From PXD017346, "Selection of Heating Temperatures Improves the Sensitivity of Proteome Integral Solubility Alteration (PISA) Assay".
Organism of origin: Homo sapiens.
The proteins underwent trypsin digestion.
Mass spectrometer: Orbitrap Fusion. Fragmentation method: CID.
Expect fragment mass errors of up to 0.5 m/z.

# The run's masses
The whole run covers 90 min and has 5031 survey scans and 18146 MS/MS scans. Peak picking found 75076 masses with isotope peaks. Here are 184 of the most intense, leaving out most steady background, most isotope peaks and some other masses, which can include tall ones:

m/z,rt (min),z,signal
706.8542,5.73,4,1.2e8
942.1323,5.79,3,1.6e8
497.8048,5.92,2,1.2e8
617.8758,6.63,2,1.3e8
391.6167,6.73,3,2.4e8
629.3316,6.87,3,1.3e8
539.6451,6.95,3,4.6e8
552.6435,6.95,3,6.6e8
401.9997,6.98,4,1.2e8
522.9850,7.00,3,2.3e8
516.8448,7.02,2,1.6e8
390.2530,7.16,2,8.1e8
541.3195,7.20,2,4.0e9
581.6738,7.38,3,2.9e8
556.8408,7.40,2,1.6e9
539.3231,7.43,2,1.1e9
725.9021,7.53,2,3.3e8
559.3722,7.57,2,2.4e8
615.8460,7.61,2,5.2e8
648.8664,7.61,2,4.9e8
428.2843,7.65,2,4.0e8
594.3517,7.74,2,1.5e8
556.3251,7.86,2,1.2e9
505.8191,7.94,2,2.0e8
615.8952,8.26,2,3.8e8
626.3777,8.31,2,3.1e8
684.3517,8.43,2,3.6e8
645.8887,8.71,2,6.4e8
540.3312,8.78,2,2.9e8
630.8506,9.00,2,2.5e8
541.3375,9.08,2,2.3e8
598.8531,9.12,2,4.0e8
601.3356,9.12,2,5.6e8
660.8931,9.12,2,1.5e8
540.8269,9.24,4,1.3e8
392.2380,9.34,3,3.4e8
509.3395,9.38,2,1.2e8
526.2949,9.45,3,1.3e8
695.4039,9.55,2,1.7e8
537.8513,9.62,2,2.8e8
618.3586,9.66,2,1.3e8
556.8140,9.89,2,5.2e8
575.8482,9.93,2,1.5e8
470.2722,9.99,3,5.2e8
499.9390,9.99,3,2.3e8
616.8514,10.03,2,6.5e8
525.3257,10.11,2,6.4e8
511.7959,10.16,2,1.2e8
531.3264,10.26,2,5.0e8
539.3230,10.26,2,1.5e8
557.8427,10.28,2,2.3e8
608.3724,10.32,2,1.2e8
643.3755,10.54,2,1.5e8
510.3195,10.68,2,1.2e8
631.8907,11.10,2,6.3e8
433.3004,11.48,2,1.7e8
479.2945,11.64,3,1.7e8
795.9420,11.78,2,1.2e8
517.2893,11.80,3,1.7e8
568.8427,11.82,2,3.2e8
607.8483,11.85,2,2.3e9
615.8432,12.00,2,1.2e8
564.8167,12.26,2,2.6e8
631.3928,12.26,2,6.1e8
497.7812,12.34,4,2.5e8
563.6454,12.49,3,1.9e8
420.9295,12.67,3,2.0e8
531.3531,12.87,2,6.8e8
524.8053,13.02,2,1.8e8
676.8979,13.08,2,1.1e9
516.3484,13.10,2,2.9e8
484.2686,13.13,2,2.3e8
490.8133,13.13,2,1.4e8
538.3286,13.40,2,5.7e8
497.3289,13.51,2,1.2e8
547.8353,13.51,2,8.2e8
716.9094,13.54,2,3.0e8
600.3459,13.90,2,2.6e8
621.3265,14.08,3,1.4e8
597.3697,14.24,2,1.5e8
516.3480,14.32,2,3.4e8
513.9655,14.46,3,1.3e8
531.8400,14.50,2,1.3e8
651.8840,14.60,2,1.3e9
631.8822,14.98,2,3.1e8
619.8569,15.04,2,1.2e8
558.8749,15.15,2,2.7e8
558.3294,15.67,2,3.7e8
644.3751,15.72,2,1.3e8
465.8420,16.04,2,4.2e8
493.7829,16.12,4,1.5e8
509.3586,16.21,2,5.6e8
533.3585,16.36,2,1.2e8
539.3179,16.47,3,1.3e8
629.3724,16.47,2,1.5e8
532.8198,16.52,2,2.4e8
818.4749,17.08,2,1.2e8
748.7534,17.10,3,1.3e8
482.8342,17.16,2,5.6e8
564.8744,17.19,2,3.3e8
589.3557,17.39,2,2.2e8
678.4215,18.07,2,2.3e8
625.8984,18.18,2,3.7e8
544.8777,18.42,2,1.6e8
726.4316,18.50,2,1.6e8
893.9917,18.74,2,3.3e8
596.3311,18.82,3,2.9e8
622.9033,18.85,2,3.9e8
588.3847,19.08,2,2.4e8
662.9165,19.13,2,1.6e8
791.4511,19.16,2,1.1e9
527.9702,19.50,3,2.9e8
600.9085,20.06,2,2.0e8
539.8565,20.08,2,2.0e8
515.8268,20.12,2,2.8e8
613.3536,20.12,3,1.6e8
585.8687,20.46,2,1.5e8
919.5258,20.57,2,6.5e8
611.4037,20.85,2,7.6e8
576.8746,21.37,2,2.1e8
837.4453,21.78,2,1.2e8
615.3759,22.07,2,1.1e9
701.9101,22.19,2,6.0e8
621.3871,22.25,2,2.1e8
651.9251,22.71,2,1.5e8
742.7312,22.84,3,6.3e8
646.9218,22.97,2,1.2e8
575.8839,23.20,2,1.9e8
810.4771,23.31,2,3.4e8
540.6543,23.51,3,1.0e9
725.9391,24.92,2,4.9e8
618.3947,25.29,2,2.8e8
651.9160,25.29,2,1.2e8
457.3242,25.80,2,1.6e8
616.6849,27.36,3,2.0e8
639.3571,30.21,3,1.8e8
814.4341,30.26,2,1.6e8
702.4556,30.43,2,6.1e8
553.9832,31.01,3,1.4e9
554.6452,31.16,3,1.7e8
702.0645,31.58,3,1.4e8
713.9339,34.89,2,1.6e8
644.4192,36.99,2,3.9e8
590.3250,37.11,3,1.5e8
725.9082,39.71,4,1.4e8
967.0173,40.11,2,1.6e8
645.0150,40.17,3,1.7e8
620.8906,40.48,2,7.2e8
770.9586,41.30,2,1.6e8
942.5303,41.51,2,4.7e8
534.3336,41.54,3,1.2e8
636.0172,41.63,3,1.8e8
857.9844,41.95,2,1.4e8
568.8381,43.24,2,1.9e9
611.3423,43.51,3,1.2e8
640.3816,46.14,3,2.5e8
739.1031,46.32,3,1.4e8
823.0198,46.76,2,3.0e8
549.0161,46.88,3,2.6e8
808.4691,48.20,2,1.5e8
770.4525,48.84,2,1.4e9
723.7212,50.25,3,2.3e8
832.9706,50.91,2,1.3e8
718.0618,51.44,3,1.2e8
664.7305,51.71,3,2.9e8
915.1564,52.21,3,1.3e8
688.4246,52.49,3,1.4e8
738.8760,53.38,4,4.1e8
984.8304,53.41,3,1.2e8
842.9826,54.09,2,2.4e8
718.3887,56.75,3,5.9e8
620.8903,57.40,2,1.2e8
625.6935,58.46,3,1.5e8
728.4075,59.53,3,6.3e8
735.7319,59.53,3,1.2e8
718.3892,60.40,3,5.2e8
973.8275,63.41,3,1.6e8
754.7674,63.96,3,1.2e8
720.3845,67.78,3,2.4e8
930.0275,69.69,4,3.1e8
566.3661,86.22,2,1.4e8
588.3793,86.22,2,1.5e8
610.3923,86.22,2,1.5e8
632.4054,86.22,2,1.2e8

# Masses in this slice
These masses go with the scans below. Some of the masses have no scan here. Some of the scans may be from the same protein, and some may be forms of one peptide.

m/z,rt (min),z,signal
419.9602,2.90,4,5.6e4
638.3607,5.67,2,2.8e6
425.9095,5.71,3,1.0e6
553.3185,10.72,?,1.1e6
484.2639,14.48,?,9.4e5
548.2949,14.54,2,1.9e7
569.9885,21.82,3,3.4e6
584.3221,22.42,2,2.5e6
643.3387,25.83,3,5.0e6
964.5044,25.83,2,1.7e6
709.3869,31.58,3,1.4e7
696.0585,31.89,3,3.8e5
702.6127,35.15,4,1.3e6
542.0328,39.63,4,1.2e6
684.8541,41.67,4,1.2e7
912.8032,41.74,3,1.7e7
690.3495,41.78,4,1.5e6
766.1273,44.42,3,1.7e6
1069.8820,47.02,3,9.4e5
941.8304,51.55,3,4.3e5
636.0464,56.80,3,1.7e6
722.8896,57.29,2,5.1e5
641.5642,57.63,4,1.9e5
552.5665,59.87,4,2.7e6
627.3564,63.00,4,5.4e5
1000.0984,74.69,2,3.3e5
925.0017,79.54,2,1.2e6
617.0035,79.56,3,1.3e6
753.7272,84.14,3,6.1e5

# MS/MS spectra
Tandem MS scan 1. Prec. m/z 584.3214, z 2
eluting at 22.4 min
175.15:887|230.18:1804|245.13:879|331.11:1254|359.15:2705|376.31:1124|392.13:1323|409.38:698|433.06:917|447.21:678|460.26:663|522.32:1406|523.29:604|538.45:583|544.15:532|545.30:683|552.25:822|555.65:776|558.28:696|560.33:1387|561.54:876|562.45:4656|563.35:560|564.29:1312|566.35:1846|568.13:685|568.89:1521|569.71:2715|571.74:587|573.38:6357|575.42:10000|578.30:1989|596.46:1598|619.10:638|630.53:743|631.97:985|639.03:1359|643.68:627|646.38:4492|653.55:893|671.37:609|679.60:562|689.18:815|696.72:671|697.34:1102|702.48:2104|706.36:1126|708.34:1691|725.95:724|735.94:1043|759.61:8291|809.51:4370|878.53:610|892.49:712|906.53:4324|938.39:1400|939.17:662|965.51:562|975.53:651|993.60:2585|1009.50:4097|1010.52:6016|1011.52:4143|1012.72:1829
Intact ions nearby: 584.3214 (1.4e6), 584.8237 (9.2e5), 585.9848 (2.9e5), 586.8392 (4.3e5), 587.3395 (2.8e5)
First choice: [TMT6plex]-ETWLFSR - very strong, 99%
Source protein: Heparan-sulfate 6-O-sulfotransferase 1 (HS6ST1, O60243) (or a close relative)
Peak assignments:
* 575.42 = precursor-H2O(2+)
* 759.61 = b4
* 646.38 = b3
* 809.51 = y6
* 906.53 = b5
* 359.15 = b1
* 993.60 = b6
* 708.34 = y5
* 522.32 = y4
* 392.13 = y3-NH3
* 331.11 = a1
* 175.15 = y1
* 245.13 = y2-NH3
* 409.38 = y3
* 460.26 = b2
* 975.53 = b6-H2O
* 878.53 = a5
* 523.29 = y4 13C
* 965.51 = a6

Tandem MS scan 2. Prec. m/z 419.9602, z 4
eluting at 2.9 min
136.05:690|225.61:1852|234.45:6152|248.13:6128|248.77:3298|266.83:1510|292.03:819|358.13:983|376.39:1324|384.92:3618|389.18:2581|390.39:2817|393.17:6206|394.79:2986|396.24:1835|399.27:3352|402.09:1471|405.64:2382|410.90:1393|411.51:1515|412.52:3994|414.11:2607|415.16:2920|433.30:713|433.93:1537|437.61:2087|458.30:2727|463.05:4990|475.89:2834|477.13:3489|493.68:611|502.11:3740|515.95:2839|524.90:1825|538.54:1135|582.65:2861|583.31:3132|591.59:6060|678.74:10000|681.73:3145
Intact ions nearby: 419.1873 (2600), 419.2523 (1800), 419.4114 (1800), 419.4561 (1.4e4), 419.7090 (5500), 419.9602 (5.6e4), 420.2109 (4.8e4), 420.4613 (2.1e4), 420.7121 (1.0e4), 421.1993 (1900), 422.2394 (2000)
First choice: unknown

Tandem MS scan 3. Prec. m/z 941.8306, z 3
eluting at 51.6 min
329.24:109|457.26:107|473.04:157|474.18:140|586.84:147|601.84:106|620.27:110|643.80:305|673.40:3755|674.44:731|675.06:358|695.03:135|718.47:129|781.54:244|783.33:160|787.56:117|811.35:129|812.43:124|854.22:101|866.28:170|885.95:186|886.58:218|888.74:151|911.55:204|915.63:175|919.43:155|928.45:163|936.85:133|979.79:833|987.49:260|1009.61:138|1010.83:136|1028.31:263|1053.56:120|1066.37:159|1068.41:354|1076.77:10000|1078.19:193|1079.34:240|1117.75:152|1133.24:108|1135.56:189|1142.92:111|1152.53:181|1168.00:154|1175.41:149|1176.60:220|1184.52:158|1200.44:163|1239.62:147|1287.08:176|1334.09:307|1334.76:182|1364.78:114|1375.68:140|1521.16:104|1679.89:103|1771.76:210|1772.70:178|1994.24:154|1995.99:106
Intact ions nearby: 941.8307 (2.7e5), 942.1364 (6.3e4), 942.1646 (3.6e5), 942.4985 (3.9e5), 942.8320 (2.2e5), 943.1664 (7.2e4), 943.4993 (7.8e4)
First choice: unassigned

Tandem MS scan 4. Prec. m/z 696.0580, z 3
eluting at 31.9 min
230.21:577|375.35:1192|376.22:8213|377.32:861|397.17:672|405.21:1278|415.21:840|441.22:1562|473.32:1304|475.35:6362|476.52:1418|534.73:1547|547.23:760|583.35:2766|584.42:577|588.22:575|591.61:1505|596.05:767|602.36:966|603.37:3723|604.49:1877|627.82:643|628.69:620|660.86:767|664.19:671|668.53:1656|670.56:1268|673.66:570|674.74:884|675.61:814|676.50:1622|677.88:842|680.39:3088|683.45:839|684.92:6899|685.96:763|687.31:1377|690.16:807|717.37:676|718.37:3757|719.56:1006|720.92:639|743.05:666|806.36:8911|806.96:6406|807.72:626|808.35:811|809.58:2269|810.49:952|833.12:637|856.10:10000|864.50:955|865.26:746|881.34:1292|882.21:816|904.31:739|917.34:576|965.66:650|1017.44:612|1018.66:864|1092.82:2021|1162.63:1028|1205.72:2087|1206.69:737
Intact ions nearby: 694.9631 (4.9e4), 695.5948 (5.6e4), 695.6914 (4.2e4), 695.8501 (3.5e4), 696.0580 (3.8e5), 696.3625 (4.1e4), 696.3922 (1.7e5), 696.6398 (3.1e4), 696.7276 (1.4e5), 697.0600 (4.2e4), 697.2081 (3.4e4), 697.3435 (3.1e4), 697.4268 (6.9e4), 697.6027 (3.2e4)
First choice: [TMT6plex]-GQPAIIDGE[Dehydrated]LYNEVK[TMT6plex] - weak, 45% or [TMT6plex]-GQPAIID[Dehydrated]GELYNEVK[TMT6plex] - weak, 40%
The site of the modification is ambiguous.
Source protein: Nuclear migration protein nudC (NUDC, Q9Y266)
Peak assignments for the leading candidate:
* 856.10 = b14(2+)
* 806.36 = b13(2+)
* 376.22 = y1
* 684.92 = b11(2+)
* 475.35 = y2
* 718.37 = y4
* 603.37 = b10(2+)
* 583.35 = b4
* 809.58 = b6
* 1205.72 = b10
* 668.53 = a5
* 441.22 = y5(2+)
* 476.52 = y2 13C
* 881.34 = y5
* 1162.63 = y8
* 719.56 = y4 13C
* 864.50 = y5-NH3
* 810.49 = b6 13C
* 377.32 = y1 13C
* 415.21 = b2
* 882.21 = y5 13C
* 690.16 = precursor-H2O(3+)
* 1206.69 = b10 13C
* 397.17 = b2-H2O
* 584.42 = b4 13C

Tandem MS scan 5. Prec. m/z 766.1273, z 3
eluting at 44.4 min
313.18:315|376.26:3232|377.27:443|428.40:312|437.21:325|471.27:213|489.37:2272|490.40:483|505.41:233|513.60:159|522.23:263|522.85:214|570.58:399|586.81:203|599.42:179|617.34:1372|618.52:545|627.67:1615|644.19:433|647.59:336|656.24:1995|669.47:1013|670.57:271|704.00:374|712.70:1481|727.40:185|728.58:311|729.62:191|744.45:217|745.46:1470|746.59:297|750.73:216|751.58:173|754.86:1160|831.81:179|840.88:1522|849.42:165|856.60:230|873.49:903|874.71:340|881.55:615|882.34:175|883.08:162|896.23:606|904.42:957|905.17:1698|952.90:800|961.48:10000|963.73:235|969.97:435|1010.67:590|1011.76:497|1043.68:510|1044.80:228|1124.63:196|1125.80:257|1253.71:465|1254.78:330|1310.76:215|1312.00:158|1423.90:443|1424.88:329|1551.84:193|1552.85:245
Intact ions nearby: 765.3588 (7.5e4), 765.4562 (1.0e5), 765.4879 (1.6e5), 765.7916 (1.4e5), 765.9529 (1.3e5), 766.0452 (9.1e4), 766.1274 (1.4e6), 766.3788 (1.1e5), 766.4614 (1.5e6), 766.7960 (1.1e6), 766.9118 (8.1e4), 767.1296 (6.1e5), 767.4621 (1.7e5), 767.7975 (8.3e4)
First choice: [TMT6plex]-IQVVVLENEGLQQQLK[TMT6plex] - very strong, 99%
Source protein: Serologically defined colon cancer antigen 8 (SDCCAG8, Q86SQ7)
Peak assignments:
* 961.48 = b15(2+)
* 376.26 = y1
* 489.37 = y2
* 656.24 = b10(2+)
* 627.67 = b9(2+)
* 840.88 = b13(2+)
* 712.70 = b11(2+)
* 745.46 = y4
* 617.34 = y3
* 669.47 = b4
* 904.42 = b14(2+) or y14-H2O(2+)
* 873.49 = y5
* 881.55 = b6
* 1010.67 = b7
* 1043.68 = y7
* 490.40 = y2 13C
* 1253.71 = b9
* 377.27 = y1 13C
* 1423.90 = b11
* 1254.78 = b9 13C
* 1424.88 = b11 13C
* 437.21 = y5(2+)
* 746.59 = y4 13C
* 670.57 = b4 13C
* 522.23 = y7(2+)
* 1044.80 = y7 13C
* 1310.76 = b10
* 471.27 = b2
* 586.81 = y8(2+)
* 1124.63 = b8
* 1551.84 = b12
* 599.42 = y3-H2O

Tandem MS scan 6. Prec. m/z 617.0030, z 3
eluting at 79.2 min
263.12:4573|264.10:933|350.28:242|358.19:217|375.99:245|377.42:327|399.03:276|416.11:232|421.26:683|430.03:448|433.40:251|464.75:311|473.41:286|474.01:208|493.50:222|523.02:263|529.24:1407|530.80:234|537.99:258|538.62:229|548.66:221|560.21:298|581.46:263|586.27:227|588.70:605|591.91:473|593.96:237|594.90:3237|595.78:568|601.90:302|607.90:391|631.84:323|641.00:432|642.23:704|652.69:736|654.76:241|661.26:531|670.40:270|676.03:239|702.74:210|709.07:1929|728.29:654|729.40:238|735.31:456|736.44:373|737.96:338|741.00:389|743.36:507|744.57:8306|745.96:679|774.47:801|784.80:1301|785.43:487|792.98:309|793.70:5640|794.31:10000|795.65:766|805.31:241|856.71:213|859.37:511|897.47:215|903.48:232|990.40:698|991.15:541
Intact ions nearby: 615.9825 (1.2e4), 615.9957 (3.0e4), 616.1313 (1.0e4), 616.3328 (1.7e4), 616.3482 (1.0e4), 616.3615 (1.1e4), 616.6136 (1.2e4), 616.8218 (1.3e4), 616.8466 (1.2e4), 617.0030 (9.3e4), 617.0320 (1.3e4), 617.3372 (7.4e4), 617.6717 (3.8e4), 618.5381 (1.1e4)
First choice: [TMT6plex]-WTQTLSELDLAVPF - strong, 90%
Source protein: Nuclear migration protein nudC (NUDC, Q9Y266)
Peak assignments:
* 794.31 = b12(2+)
* 744.57 = b11(2+)
* 263.12 = y2
* 594.90 = b8(2+)
* 709.07 = b10(2+)
* 529.24 = b7-H2O(2+) or y5-NH3
* 784.80 = b12-H2O(2+)
* 774.47 = y7
* 990.40 = y9
* 728.29 = b4-H2O
* 661.26 = y6
* 859.37 = b5
* 729.40 = b4-H2O 13C
* 416.11 = b1
* 903.48 = y8

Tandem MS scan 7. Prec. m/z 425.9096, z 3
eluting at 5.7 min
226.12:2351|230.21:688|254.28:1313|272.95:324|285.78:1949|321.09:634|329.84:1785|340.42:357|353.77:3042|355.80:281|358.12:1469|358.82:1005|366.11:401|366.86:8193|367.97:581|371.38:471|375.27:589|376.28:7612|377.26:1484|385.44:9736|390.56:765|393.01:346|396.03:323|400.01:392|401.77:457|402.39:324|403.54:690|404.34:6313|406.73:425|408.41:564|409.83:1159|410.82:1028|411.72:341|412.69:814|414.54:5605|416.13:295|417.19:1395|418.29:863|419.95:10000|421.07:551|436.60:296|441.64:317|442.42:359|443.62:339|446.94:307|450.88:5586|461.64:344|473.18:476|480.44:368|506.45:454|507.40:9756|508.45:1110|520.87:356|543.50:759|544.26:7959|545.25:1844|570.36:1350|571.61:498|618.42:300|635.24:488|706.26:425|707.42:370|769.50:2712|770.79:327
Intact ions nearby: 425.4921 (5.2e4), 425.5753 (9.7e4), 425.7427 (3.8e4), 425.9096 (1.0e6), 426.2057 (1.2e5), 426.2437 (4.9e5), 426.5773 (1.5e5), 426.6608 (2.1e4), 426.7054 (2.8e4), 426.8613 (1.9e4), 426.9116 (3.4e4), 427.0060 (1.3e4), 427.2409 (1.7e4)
First choice: [TMT6plex]-GQEPQMK[TMT6plex] - strong, 95%
Source protein: Transcription factor BTF3 (BTF3, P20290)
Peak assignments:
* 419.95 = precursor-H2O(3+)
* 507.40 = y2
* 385.44 = b5(2+)
* 366.86 = y4(2+)
* 544.26 = b3
* 376.28 = y1
* 450.88 = b6(2+)
* 769.50 = b5
* 545.25 = b3 13C
* 377.26 = y1 13C
* 254.28 = y2(2+)
* 508.45 = y2 13C

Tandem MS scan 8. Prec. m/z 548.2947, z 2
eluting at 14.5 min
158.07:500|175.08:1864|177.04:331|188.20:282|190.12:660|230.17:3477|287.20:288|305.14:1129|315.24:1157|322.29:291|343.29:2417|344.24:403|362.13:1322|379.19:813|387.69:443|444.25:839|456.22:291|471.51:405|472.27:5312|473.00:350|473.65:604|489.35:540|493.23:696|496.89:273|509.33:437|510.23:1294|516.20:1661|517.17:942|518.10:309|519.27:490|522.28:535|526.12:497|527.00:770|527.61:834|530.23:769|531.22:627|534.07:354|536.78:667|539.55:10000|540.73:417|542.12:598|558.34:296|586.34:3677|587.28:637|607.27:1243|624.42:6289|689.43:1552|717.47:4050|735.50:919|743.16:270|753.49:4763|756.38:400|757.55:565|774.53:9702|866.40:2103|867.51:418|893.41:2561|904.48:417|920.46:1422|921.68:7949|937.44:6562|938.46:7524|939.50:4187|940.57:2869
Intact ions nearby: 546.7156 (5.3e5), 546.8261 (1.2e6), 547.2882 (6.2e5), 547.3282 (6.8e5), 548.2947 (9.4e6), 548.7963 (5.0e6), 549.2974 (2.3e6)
First choice: [TMT6plex]-LENMGFR - very strong, 99%
Source protein: Trafficking protein particle complex subunit 6B (TRAPPC6B, Q86SZ2)
Peak assignments:
* 539.55 = precursor-H2O(2+)
* 774.53 = b5
* 921.68 = b6
* 624.42 = y5
* 472.27 = b2
* 753.49 = y6
* 717.47 = b4
* 586.34 = b3
* 343.29 = b1
* 175.08 = y1
* 689.43 = a4
* 362.13 = y3-NH3
* 510.23 = y4
* 607.27 = y5-NH3
* 315.24 = a1
* 305.14 = y2-NH3
* 735.50 = y6-H2O
* 444.25 = a2
* 379.19 = y3
* 493.23 = y4-NH3
* 587.28 = b3 13C
* 757.55 = b5-NH3
* 158.07 = y1-NH3
* 904.48 = b6-NH3
* 756.38 = b5-H2O
* 558.34 = a3
* 322.29 = y2

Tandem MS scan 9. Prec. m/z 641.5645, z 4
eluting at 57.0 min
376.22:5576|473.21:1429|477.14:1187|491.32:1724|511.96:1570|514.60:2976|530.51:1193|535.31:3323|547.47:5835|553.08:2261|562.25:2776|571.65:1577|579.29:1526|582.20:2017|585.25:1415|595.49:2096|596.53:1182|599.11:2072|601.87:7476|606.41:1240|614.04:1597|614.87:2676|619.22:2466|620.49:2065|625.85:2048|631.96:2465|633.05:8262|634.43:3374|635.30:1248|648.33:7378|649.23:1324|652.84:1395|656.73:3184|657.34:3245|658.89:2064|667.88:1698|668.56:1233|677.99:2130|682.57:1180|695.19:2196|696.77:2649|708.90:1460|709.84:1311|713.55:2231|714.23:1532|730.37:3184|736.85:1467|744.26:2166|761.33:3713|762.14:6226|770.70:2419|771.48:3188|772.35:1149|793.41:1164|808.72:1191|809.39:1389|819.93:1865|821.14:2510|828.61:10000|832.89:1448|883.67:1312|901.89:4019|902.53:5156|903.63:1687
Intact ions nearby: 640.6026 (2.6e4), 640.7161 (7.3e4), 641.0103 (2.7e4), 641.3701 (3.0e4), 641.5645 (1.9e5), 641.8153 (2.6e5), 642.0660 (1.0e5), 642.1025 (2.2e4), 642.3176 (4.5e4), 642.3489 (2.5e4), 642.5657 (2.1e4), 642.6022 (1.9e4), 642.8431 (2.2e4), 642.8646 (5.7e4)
First choice: no confident match

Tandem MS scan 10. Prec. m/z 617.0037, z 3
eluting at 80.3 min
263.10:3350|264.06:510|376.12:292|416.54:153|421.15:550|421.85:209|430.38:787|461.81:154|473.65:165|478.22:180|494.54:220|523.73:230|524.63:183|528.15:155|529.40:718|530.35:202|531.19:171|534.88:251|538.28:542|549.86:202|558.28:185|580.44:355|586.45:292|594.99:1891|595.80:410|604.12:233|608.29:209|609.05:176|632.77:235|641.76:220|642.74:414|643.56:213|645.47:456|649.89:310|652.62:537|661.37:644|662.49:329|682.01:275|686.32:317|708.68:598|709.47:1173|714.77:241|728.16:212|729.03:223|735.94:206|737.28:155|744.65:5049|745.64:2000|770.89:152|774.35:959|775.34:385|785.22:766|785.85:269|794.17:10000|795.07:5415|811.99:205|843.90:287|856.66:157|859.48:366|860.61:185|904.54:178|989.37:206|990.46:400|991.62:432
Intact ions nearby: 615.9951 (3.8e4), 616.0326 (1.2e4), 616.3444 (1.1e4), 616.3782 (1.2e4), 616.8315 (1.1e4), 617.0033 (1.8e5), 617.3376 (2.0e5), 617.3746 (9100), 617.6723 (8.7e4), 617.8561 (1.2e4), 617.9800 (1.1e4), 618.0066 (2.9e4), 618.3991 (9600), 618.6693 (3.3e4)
Same precursor as scan 6. Recurring here: scan 6's b5, b8(2+), b11(2+), b12(2+), y2, y6, y7 and y9.
First choice: [TMT6plex]-WTQTLSELDLAVPF - strong, 90%
Source protein: Nuclear migration protein nudC (NUDC, Q9Y266)
Peak assignments:
* 794.17 = b12(2+)
* 744.65 = b11(2+)
* 263.10 = y2
* 594.99 = b8(2+)
* 774.35 = y7
* 661.37 = y6
* 538.28 = b7(2+)
* 645.47 = b3
* 990.46 = y9
* 775.34 = y7 13C
* 859.48 = b5
* 662.49 = y6 13C
* 860.61 = b5 13C

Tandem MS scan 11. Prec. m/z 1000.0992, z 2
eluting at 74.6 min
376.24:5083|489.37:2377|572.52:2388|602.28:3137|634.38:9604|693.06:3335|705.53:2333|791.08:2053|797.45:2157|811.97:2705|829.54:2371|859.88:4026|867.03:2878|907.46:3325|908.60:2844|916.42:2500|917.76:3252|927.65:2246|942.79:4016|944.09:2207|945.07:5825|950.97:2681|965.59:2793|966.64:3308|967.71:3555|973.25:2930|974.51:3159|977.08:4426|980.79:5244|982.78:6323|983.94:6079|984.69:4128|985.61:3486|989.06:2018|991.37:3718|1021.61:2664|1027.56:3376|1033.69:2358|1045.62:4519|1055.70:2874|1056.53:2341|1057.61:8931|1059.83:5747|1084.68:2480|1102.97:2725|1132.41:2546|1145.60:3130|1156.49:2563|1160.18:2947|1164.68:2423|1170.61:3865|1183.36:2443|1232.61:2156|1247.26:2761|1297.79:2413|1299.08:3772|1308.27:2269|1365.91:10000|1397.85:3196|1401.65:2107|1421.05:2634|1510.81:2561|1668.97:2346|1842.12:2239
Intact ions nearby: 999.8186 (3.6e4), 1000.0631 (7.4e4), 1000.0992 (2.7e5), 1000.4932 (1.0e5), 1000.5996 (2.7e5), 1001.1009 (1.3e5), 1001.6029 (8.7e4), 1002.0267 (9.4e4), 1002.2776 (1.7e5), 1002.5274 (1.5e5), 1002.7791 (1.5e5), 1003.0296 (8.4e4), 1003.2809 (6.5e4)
First choice: [TMT6plex]-TTSDYFLLQVLLK[TMT6plex] - very strong, 99%
Source protein: SUMO-activating enzyme subunit 1 (SAE1, Q9UBE0)
Peak assignments:
* 1365.91 = y9
* 634.38 = b4
* 1057.61 = b7
* 376.24 = y1
* 942.79 = y6
* 1170.61 = b8
* 991.37 = precursor-H2O(2+)
* 1397.85 = b10
* 602.28 = y3 or y8(2+)
* 1055.70 = y7
* 1510.81 = b11
* 916.42 = a6
* 489.37 = y2
* 829.54 = y5
* 1668.97 = y12
* 1056.53 = y7 13C
* 797.45 = b5

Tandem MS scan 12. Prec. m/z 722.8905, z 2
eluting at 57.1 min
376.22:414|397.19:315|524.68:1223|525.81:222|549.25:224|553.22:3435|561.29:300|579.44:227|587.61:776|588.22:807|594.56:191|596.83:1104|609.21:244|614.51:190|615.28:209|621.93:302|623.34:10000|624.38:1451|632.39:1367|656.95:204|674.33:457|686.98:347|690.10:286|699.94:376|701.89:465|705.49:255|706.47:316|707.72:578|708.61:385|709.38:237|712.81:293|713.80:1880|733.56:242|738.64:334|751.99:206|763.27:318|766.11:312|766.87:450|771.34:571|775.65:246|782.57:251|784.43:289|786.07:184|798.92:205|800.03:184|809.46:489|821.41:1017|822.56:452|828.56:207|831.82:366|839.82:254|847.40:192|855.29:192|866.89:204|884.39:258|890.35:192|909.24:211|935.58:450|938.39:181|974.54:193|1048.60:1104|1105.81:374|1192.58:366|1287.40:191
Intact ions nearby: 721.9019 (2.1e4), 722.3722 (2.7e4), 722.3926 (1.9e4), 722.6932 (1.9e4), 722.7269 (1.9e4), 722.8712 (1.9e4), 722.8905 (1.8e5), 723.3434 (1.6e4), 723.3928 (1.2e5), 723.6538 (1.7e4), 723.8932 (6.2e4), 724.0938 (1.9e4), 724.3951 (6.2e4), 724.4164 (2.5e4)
First choice: [TMT6plex]-TVMLFNLGSAY - very strong, 99%
Source protein: CCR4-NOT transcription complex subunit 10 (CNOT10, Q9H9A5)
Peak assignments:
* 713.80 = precursor-H2O(2+)
* 1048.60 = b7
* 821.41 = b5
* 771.34 = y7
* 674.33 = b4
* 822.56 = b5 13C
* 935.58 = b6
* 1105.81 = b8
* 1192.58 = b9
* 397.19 = y4
* 561.29 = b3
* 884.39 = y8

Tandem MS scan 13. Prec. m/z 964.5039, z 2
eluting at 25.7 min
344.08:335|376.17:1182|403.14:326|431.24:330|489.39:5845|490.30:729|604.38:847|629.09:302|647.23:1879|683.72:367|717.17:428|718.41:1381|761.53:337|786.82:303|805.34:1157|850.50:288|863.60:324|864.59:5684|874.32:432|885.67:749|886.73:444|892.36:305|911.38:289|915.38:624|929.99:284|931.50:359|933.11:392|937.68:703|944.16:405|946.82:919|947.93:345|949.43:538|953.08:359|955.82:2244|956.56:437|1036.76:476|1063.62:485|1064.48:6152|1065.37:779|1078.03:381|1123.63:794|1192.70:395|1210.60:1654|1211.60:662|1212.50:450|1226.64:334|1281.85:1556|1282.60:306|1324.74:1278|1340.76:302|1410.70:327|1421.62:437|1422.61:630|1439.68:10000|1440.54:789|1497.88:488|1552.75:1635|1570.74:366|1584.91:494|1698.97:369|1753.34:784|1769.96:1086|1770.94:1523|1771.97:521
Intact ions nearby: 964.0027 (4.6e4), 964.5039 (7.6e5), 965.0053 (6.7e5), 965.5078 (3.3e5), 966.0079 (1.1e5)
First choice: [TMT6plex]-NSSEASSGDFLDLK[TMT6plex] - very strong, 99%
Source protein: Jupiter microtubule associated homolog 1 (JPT1, Q9UK76)
Peak assignments:
* 1439.68 = b12
* 1064.48 = b9
* 489.39 = y2
* 864.59 = y5
* 955.82 = precursor-H2O(2+)
* 647.23 = b4
* 1210.60 = y9
* 1552.75 = b13
* 1281.85 = y10
* 718.41 = b5
* 1324.74 = b11
* 376.17 = y1
* 805.34 = b6
* 604.38 = y3
* 1123.63 = y8
* 1440.54 = b12 13C
* 1065.37 = b9 13C
* 1211.60 = b10
* 1422.61 = b12-NH3
* 949.43 = b8
* 1584.91 = y13
* 1497.88 = y12
* 1212.50 = b10 13C
* 1421.62 = b12-H2O
* 1192.70 = y9-H2O
* 931.50 = b8-H2O
* 344.08 = b1
* 431.24 = b2
* 1410.70 = y11
* 892.36 = b7

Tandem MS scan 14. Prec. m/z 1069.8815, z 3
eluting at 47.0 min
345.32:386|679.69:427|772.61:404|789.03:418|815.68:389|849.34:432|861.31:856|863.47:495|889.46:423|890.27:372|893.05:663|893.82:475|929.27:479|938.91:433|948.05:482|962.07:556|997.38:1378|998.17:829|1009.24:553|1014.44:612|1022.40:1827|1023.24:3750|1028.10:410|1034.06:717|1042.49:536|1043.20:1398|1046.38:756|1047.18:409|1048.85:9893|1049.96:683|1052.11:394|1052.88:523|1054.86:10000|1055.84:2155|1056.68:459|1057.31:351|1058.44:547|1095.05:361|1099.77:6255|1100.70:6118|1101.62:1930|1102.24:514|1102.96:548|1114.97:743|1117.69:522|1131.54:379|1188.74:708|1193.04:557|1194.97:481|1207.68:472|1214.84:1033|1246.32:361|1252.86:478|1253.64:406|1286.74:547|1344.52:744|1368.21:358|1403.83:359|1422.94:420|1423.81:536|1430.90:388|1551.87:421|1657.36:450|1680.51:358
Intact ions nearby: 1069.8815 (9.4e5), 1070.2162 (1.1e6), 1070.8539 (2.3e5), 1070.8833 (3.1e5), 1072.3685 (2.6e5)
First choice: [TMT6plex]-DLMLM[Oxidation]SHLQDNIQHADPPVQILYNR at M+1 - weak, 50% or [TMT6plex]-DLMLM[Oxidation]SHLQDNIQHADPPVQILYN[Deamidated]R - very weak, 10% or [TMT6plex]-DLMLM[Oxidation]SHLQ[Deamidated]DNIQHADPPVQILYNR - very weak, 5% or another sequence or form - very weak, 35%
Source protein: Eukaryotic translation initiation factor 3 subunit C-like protein (EIF3CL, B5ME19) (or a close relative), if the peptide is right
Peak assignments for the leading candidate:
* 1054.86 = b16(2+)
* 1099.77 = y9
* 997.38 = b15(2+)
* 1214.84 = y10
* 893.05 = b13(2+)
* 1102.96 = b17(2+)
* 849.34 = b5
* 889.46 = y15(2+)
* 772.61 = b11(2+)
* 345.32 = b1

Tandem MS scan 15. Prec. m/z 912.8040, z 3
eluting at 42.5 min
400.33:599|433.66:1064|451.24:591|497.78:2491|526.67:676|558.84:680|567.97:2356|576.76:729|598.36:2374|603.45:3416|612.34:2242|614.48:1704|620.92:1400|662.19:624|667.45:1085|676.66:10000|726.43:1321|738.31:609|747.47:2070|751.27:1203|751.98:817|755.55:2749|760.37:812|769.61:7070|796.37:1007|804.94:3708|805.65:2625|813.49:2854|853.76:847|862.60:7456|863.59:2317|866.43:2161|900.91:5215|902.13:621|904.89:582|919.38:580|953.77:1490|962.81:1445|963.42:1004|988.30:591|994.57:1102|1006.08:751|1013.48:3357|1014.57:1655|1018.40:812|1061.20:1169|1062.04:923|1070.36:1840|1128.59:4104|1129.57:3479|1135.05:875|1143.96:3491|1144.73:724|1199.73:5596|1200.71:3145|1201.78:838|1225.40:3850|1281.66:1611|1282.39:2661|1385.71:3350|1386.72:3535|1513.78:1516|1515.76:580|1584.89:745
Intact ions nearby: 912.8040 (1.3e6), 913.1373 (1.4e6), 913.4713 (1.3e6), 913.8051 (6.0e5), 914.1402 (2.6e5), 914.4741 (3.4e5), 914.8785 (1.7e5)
First choice: [TMT6plex]-AVTLHDQGTAQWADLSSQFYLR - very strong, 99%
Source protein: Ubiquitin-like modifier-activating enzyme 1 (UBA1, P22314)
Peak assignments:
* 676.66 = b11(2+)
* 862.60 = b14(2+)
* 769.61 = b12(2+)
* 1199.73 = y10
* 1128.59 = y9
* 1225.40 = b20(2+)
* 804.94 = b13(2+)
* 1386.72 = y11 13C
* 1143.96 = b19(2+)
* 1129.57 = y9 13C
* 1013.48 = y8
* 1385.71 = y11
* 1200.71 = y10 13C
* 813.49 = y6
* 497.78 = b7(2+)
* 598.36 = y4
* 612.34 = b10(2+)
* 866.43 = b6
* 1070.36 = b18(2+)
* 614.48 = b4
* 1014.57 = y8 13C
* 1281.66 = b21(2+)
* 1513.78 = y12
* 953.77 = b16-H2O(2+)
* 962.81 = b16(2+)
* 726.43 = y5
* 751.27 = b5
* 1061.20 = b18-H2O(2+)
* 994.57 = b7
* 667.45 = b11-H2O(2+)
* 433.66 = b6(2+)
* 1135.05 = b19-NH3(2+) or b19-H2O(2+)
* 760.37 = b12-H2O(2+)
* 1006.08 = b17(2+)
* 1584.89 = y13
* 576.76 = b9(2+)
* 526.67 = b8(2+)
* 400.33 = b2
* 451.24 = y3
* 919.38 = b15(2+)

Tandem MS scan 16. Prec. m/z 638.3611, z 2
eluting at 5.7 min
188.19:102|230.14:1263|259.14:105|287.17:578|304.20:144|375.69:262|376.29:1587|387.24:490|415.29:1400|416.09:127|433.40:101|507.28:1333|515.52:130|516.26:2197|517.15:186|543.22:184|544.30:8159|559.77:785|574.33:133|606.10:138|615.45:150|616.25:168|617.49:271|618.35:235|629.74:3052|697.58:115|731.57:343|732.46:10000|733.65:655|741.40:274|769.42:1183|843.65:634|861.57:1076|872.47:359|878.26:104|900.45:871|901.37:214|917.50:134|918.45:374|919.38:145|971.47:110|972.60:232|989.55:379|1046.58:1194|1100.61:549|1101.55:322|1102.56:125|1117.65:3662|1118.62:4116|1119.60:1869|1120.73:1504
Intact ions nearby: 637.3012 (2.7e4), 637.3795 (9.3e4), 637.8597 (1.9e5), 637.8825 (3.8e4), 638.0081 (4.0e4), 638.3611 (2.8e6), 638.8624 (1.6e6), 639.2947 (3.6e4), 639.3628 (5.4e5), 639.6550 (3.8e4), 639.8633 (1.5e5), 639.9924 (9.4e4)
Same neutral mass as scan 7, in a different charge state and at about the same time. Shared peaks include that scan's b3, b5, y1 and y2.
First choice: [TMT6plex]-GQEPQMK[TMT6plex] - very strong, 98%
Source protein: Transcription factor BTF3 (BTF3, P20290)
Peak assignments:
* 732.46 = y4
* 544.30 = b3
* 629.74 = precursor-H2O(2+)
* 516.26 = a3
* 376.29 = y1
* 415.29 = b2
* 507.28 = y2
* 769.42 = b5
* 861.57 = y5
* 900.45 = b6
* 733.65 = y4 13C
* 287.17 = b1
* 387.24 = a2
* 989.55 = y6
* 872.47 = a6
* 741.40 = a5
* 617.49 = y3-H2O
* 972.60 = y6-NH3
* 901.37 = b6 13C

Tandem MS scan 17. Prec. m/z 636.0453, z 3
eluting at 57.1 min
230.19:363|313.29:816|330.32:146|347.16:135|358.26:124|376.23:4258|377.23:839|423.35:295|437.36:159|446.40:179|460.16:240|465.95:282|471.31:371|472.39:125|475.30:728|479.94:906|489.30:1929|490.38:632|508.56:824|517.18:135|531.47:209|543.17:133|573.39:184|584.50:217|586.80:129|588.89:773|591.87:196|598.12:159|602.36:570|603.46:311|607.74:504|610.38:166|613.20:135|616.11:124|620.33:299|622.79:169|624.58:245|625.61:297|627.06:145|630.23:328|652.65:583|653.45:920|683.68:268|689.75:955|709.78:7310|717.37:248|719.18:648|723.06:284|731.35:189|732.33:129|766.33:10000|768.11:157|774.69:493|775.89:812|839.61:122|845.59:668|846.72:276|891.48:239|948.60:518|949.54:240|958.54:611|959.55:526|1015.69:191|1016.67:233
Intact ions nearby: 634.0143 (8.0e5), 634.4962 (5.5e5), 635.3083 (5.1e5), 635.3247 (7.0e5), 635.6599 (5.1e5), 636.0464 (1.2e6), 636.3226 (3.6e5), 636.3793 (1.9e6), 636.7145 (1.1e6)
First choice: [TMT6plex]-FLVGAGAIGC[Carbamidomethyl]ELLK[TMT6plex] - very strong, 99%
Source protein: Ubiquitin-like modifier-activating enzyme 1 (UBA1, P22314)
Peak assignments:
* 766.33 = b13(2+)
* 709.78 = b12(2+)
* 376.23 = y1
* 489.30 = y2
* 479.94 = b8(2+)
* 508.56 = b9(2+)
* 845.59 = b7
* 958.54 = b8
* 602.36 = y3
* 948.60 = y6
* 423.35 = b7(2+)
* 846.72 = b7 13C
* 717.37 = b5
* 949.54 = y6 13C
* 891.48 = y5
* 584.50 = y3-H2O
* 531.47 = y7(2+)

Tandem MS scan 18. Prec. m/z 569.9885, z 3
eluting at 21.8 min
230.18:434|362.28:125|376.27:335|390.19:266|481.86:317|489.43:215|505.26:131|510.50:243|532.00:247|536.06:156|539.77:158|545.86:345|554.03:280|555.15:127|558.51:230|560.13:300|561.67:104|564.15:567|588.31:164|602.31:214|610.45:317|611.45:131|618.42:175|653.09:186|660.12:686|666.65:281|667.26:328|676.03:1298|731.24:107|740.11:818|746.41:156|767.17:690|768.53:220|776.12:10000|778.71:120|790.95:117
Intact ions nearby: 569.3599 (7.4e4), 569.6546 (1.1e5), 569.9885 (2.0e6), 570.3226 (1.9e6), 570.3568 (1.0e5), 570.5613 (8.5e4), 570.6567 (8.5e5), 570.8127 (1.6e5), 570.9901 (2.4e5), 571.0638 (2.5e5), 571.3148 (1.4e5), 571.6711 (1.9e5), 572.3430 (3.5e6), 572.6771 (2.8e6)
First choice: no reliable match

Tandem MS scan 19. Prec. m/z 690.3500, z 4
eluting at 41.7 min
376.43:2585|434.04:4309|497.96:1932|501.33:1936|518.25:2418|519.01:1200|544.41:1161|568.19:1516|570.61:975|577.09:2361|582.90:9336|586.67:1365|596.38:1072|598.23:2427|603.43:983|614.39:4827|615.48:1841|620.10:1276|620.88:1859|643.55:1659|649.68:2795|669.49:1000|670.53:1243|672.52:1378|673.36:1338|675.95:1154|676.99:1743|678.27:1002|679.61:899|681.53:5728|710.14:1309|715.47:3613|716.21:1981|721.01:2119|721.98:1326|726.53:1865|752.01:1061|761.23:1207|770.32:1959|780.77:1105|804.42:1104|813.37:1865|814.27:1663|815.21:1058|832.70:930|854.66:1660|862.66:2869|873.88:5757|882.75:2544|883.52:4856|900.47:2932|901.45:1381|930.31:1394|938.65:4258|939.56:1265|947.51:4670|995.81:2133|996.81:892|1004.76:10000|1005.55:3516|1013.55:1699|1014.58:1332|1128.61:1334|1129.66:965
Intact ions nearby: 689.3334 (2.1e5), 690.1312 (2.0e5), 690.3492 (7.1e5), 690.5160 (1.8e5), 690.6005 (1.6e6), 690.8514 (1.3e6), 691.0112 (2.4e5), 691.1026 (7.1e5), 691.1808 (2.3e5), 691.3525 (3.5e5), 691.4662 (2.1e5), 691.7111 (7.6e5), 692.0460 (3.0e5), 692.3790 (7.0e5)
First choice: none found

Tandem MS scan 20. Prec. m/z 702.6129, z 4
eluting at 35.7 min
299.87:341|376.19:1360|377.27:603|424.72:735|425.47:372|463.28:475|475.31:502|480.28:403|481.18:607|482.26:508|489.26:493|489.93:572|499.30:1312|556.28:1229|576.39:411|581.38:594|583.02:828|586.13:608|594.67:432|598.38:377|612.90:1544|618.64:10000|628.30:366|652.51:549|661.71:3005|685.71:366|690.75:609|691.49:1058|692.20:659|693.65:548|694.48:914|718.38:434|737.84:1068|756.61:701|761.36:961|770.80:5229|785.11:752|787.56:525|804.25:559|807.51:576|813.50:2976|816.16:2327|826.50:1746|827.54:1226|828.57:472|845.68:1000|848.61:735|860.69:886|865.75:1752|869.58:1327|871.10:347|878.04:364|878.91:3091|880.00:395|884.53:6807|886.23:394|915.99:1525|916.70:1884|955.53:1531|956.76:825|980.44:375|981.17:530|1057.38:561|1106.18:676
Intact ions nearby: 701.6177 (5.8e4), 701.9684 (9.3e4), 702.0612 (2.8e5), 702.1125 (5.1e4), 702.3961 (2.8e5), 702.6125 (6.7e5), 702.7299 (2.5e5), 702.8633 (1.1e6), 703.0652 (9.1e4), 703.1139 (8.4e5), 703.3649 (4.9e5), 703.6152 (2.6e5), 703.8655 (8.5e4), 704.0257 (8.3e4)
First choice: [TMT6plex]-VLRPPGGGSNFSLGFDEPTEQPVR and a sodium ion in place of a proton (+21.982 Da), position not fixed by the fragments - strong, 90%
Source protein: Jupiter microtubule associated homolog 1 (JPT1, Q9UK76)
Peak assignments:
* 813.50 = y14-H2O(2+)
* 915.99 = b16(2+)
* 376.19 = y6(2+)
* 499.30 = y4
* 583.02 = b10(2+)
* 785.11 = b14(2+)
* 848.61 = y7
* 756.61 = b13(2+)
* 581.38 = b3-NH3
* 598.38 = b3

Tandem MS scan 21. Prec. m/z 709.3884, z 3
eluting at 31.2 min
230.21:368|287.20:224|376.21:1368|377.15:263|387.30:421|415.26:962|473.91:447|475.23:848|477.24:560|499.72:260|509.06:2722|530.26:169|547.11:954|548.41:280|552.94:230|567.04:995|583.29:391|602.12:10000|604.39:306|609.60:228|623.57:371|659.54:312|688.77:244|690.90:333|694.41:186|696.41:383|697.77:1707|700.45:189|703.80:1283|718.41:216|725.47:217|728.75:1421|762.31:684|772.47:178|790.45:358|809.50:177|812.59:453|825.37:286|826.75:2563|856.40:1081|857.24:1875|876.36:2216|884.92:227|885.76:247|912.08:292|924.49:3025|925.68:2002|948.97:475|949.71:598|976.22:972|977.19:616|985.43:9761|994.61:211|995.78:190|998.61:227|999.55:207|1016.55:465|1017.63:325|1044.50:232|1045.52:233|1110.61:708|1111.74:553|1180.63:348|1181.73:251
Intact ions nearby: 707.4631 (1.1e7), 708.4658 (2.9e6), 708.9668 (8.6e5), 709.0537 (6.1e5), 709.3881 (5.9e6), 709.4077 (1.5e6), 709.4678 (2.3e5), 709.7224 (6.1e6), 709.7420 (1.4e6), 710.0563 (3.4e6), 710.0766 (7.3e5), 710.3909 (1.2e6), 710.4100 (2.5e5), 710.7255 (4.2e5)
First choice: unidentified

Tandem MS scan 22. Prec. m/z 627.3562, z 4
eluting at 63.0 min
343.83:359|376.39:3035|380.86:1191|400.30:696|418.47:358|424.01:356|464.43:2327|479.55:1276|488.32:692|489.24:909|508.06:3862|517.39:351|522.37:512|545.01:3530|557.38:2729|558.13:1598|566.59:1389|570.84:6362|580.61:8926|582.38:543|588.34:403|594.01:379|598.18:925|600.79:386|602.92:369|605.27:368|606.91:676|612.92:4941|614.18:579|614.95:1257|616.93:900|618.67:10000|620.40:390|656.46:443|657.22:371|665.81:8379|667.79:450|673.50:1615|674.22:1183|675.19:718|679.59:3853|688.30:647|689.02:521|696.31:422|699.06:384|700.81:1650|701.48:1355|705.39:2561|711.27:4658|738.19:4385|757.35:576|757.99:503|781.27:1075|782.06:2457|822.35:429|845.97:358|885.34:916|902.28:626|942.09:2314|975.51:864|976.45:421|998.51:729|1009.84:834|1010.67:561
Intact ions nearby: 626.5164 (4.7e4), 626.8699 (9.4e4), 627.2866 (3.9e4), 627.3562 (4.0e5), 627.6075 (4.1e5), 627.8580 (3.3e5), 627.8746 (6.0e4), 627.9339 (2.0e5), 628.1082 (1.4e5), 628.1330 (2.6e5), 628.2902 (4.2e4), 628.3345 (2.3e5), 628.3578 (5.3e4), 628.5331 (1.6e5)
First choice: [TMT6plex]-TLDSVTELASEVSQLNTIK[TMT6plex] - strong, 90%
Source protein: Thyroid receptor-interacting protein 11 (TRIP11, Q15643)
Peak assignments:
* 580.61 = b9(2+)
* 738.19 = b12(2+)
* 679.59 = b11-H2O(2+)
* 545.01 = b8(2+)
* 376.39 = y1
* 566.59 = y8(2+)
* 614.95 = b10-H2O(2+)
* 674.22 = y10(2+)
* 781.27 = b13(2+)
* 489.24 = y2
* 975.51 = b7
* 1009.84 = b17(2+)
* 976.45 = b7 13C

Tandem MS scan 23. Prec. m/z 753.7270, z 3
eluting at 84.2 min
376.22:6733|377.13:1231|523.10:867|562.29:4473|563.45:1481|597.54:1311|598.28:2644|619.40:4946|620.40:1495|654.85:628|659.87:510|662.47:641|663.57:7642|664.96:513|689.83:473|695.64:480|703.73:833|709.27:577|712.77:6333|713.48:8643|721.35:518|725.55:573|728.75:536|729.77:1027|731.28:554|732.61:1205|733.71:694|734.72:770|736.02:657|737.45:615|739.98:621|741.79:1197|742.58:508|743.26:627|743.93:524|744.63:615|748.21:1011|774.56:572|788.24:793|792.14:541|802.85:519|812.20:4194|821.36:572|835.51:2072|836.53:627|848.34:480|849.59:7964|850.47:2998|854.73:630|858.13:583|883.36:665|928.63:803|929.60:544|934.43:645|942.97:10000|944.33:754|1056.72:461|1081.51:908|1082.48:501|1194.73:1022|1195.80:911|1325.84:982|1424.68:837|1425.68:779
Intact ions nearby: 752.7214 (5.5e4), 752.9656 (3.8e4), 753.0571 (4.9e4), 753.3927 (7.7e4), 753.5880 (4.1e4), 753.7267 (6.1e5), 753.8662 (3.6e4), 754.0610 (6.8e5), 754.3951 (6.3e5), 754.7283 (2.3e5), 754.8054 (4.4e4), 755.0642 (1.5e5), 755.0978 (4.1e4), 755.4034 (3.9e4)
First choice: [TMT6plex]-LFMEMAELMVSEGWK[TMT6plex] - very strong, 99%
Source protein: Alpha-galactosidase A (GLA, P06280)
Peak assignments:
* 849.59 = b13(2+)
* 663.57 = b9(2+)
* 376.22 = y1
* 712.77 = b10(2+)
* 619.40 = y3
* 562.29 = y2
* 812.20 = b12-H2O(2+)
* 598.28 = b8(2+)
* 835.51 = y5
* 620.40 = y3 13C
* 563.45 = y2 13C
* 377.13 = y1 13C
* 1194.73 = b8
* 1325.84 = b9
* 1195.80 = b8 13C
* 1081.51 = b7
* 1424.68 = b10
* 703.73 = b10-H2O(2+)
* 1425.68 = b10 13C
* 836.53 = y5 13C
* 1082.48 = b7 13C
* 689.83 = y10(2+)

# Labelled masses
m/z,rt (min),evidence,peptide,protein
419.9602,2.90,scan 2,unassigned,-
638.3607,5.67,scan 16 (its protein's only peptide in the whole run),[TMT6plex]-GQEPQMK[TMT6plex],BTF3 (rests on one peptide)
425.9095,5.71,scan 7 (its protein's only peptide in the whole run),[TMT6plex]-GQEPQMK[TMT6plex],BTF3 (rests on one peptide)
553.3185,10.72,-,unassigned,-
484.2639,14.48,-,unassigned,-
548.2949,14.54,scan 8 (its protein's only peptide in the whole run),[TMT6plex]-LENMGFR,TRAPPC6B (rests on one peptide)
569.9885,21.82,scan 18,unassigned,-
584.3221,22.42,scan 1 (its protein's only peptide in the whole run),[TMT6plex]-ETWLFSR,HS6ST1 (or a close relative) (rests on one peptide)
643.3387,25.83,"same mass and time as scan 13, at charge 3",[TMT6plex]-NSSEASSGDFLDLK[TMT6plex],JPT1
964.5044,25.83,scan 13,[TMT6plex]-NSSEASSGDFLDLK[TMT6plex],JPT1
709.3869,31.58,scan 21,unassigned,-
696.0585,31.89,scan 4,[TMT6plex]-GQPAIIDGE[Dehydrated]LYNEVK[TMT6plex] (site uncertain),NUDC
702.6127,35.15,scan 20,"[TMT6plex]-VLRPPGGGSNFSLGFDEPTEQPVR and a sodium ion in place of a proton (+21.982 Da), position not fixed by the fragments",JPT1
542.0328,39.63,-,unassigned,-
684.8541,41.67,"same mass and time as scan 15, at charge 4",[TMT6plex]-AVTLHDQGTAQWADLSSQFYLR,UBA1
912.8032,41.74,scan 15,[TMT6plex]-AVTLHDQGTAQWADLSSQFYLR,UBA1
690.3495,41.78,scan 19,unassigned,-
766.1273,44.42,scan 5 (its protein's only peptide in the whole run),[TMT6plex]-IQVVVLENEGLQQQLK[TMT6plex],SDCCAG8 (rests on one peptide)
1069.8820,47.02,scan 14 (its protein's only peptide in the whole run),[TMT6plex]-DLMLM[Oxidation]SHLQDNIQHADPPVQILYNR at M+1 (only a guess),"EIF3CL (or a close relative), if the peptide is right (rests on one peptide)"
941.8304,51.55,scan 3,unassigned,-
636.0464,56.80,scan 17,[TMT6plex]-FLVGAGAIGC[Carbamidomethyl]ELLK[TMT6plex],UBA1
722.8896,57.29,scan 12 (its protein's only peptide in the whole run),[TMT6plex]-TVMLFNLGSAY,CNOT10 (rests on one peptide)
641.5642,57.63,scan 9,unassigned,-
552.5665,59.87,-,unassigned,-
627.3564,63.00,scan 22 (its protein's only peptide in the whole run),[TMT6plex]-TLDSVTELASEVSQLNTIK[TMT6plex],TRIP11 (rests on one peptide)
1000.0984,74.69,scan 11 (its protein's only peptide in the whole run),[TMT6plex]-TTSDYFLLQVLLK[TMT6plex],SAE1 (rests on one peptide)
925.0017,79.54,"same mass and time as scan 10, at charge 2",[TMT6plex]-WTQTLSELDLAVPF,NUDC
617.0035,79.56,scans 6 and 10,[TMT6plex]-WTQTLSELDLAVPF,NUDC
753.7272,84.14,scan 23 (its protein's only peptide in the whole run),[TMT6plex]-LFMEMAELMVSEGWK[TMT6plex],GLA (rests on one peptide)

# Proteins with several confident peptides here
- Scans 4, 6 and 10: 2 peptides of Nuclear migration protein nudC (NUDC, Q9Y266). These scans cover residues 174-187 and 213-227 of its 331 residues.
- Scans 13 and 20: 2 peptides of Jupiter microtubule associated homolog 1 (JPT1, Q9UK76). These scans cover residues 20-43 and 86-99 of its 154 residues.
- Scans 15 and 17: 2 peptides of Ubiquitin-like modifier-activating enzyme 1 (UBA1, P22314). These scans cover residues 98-119 and 472-485 of its 1058 residues.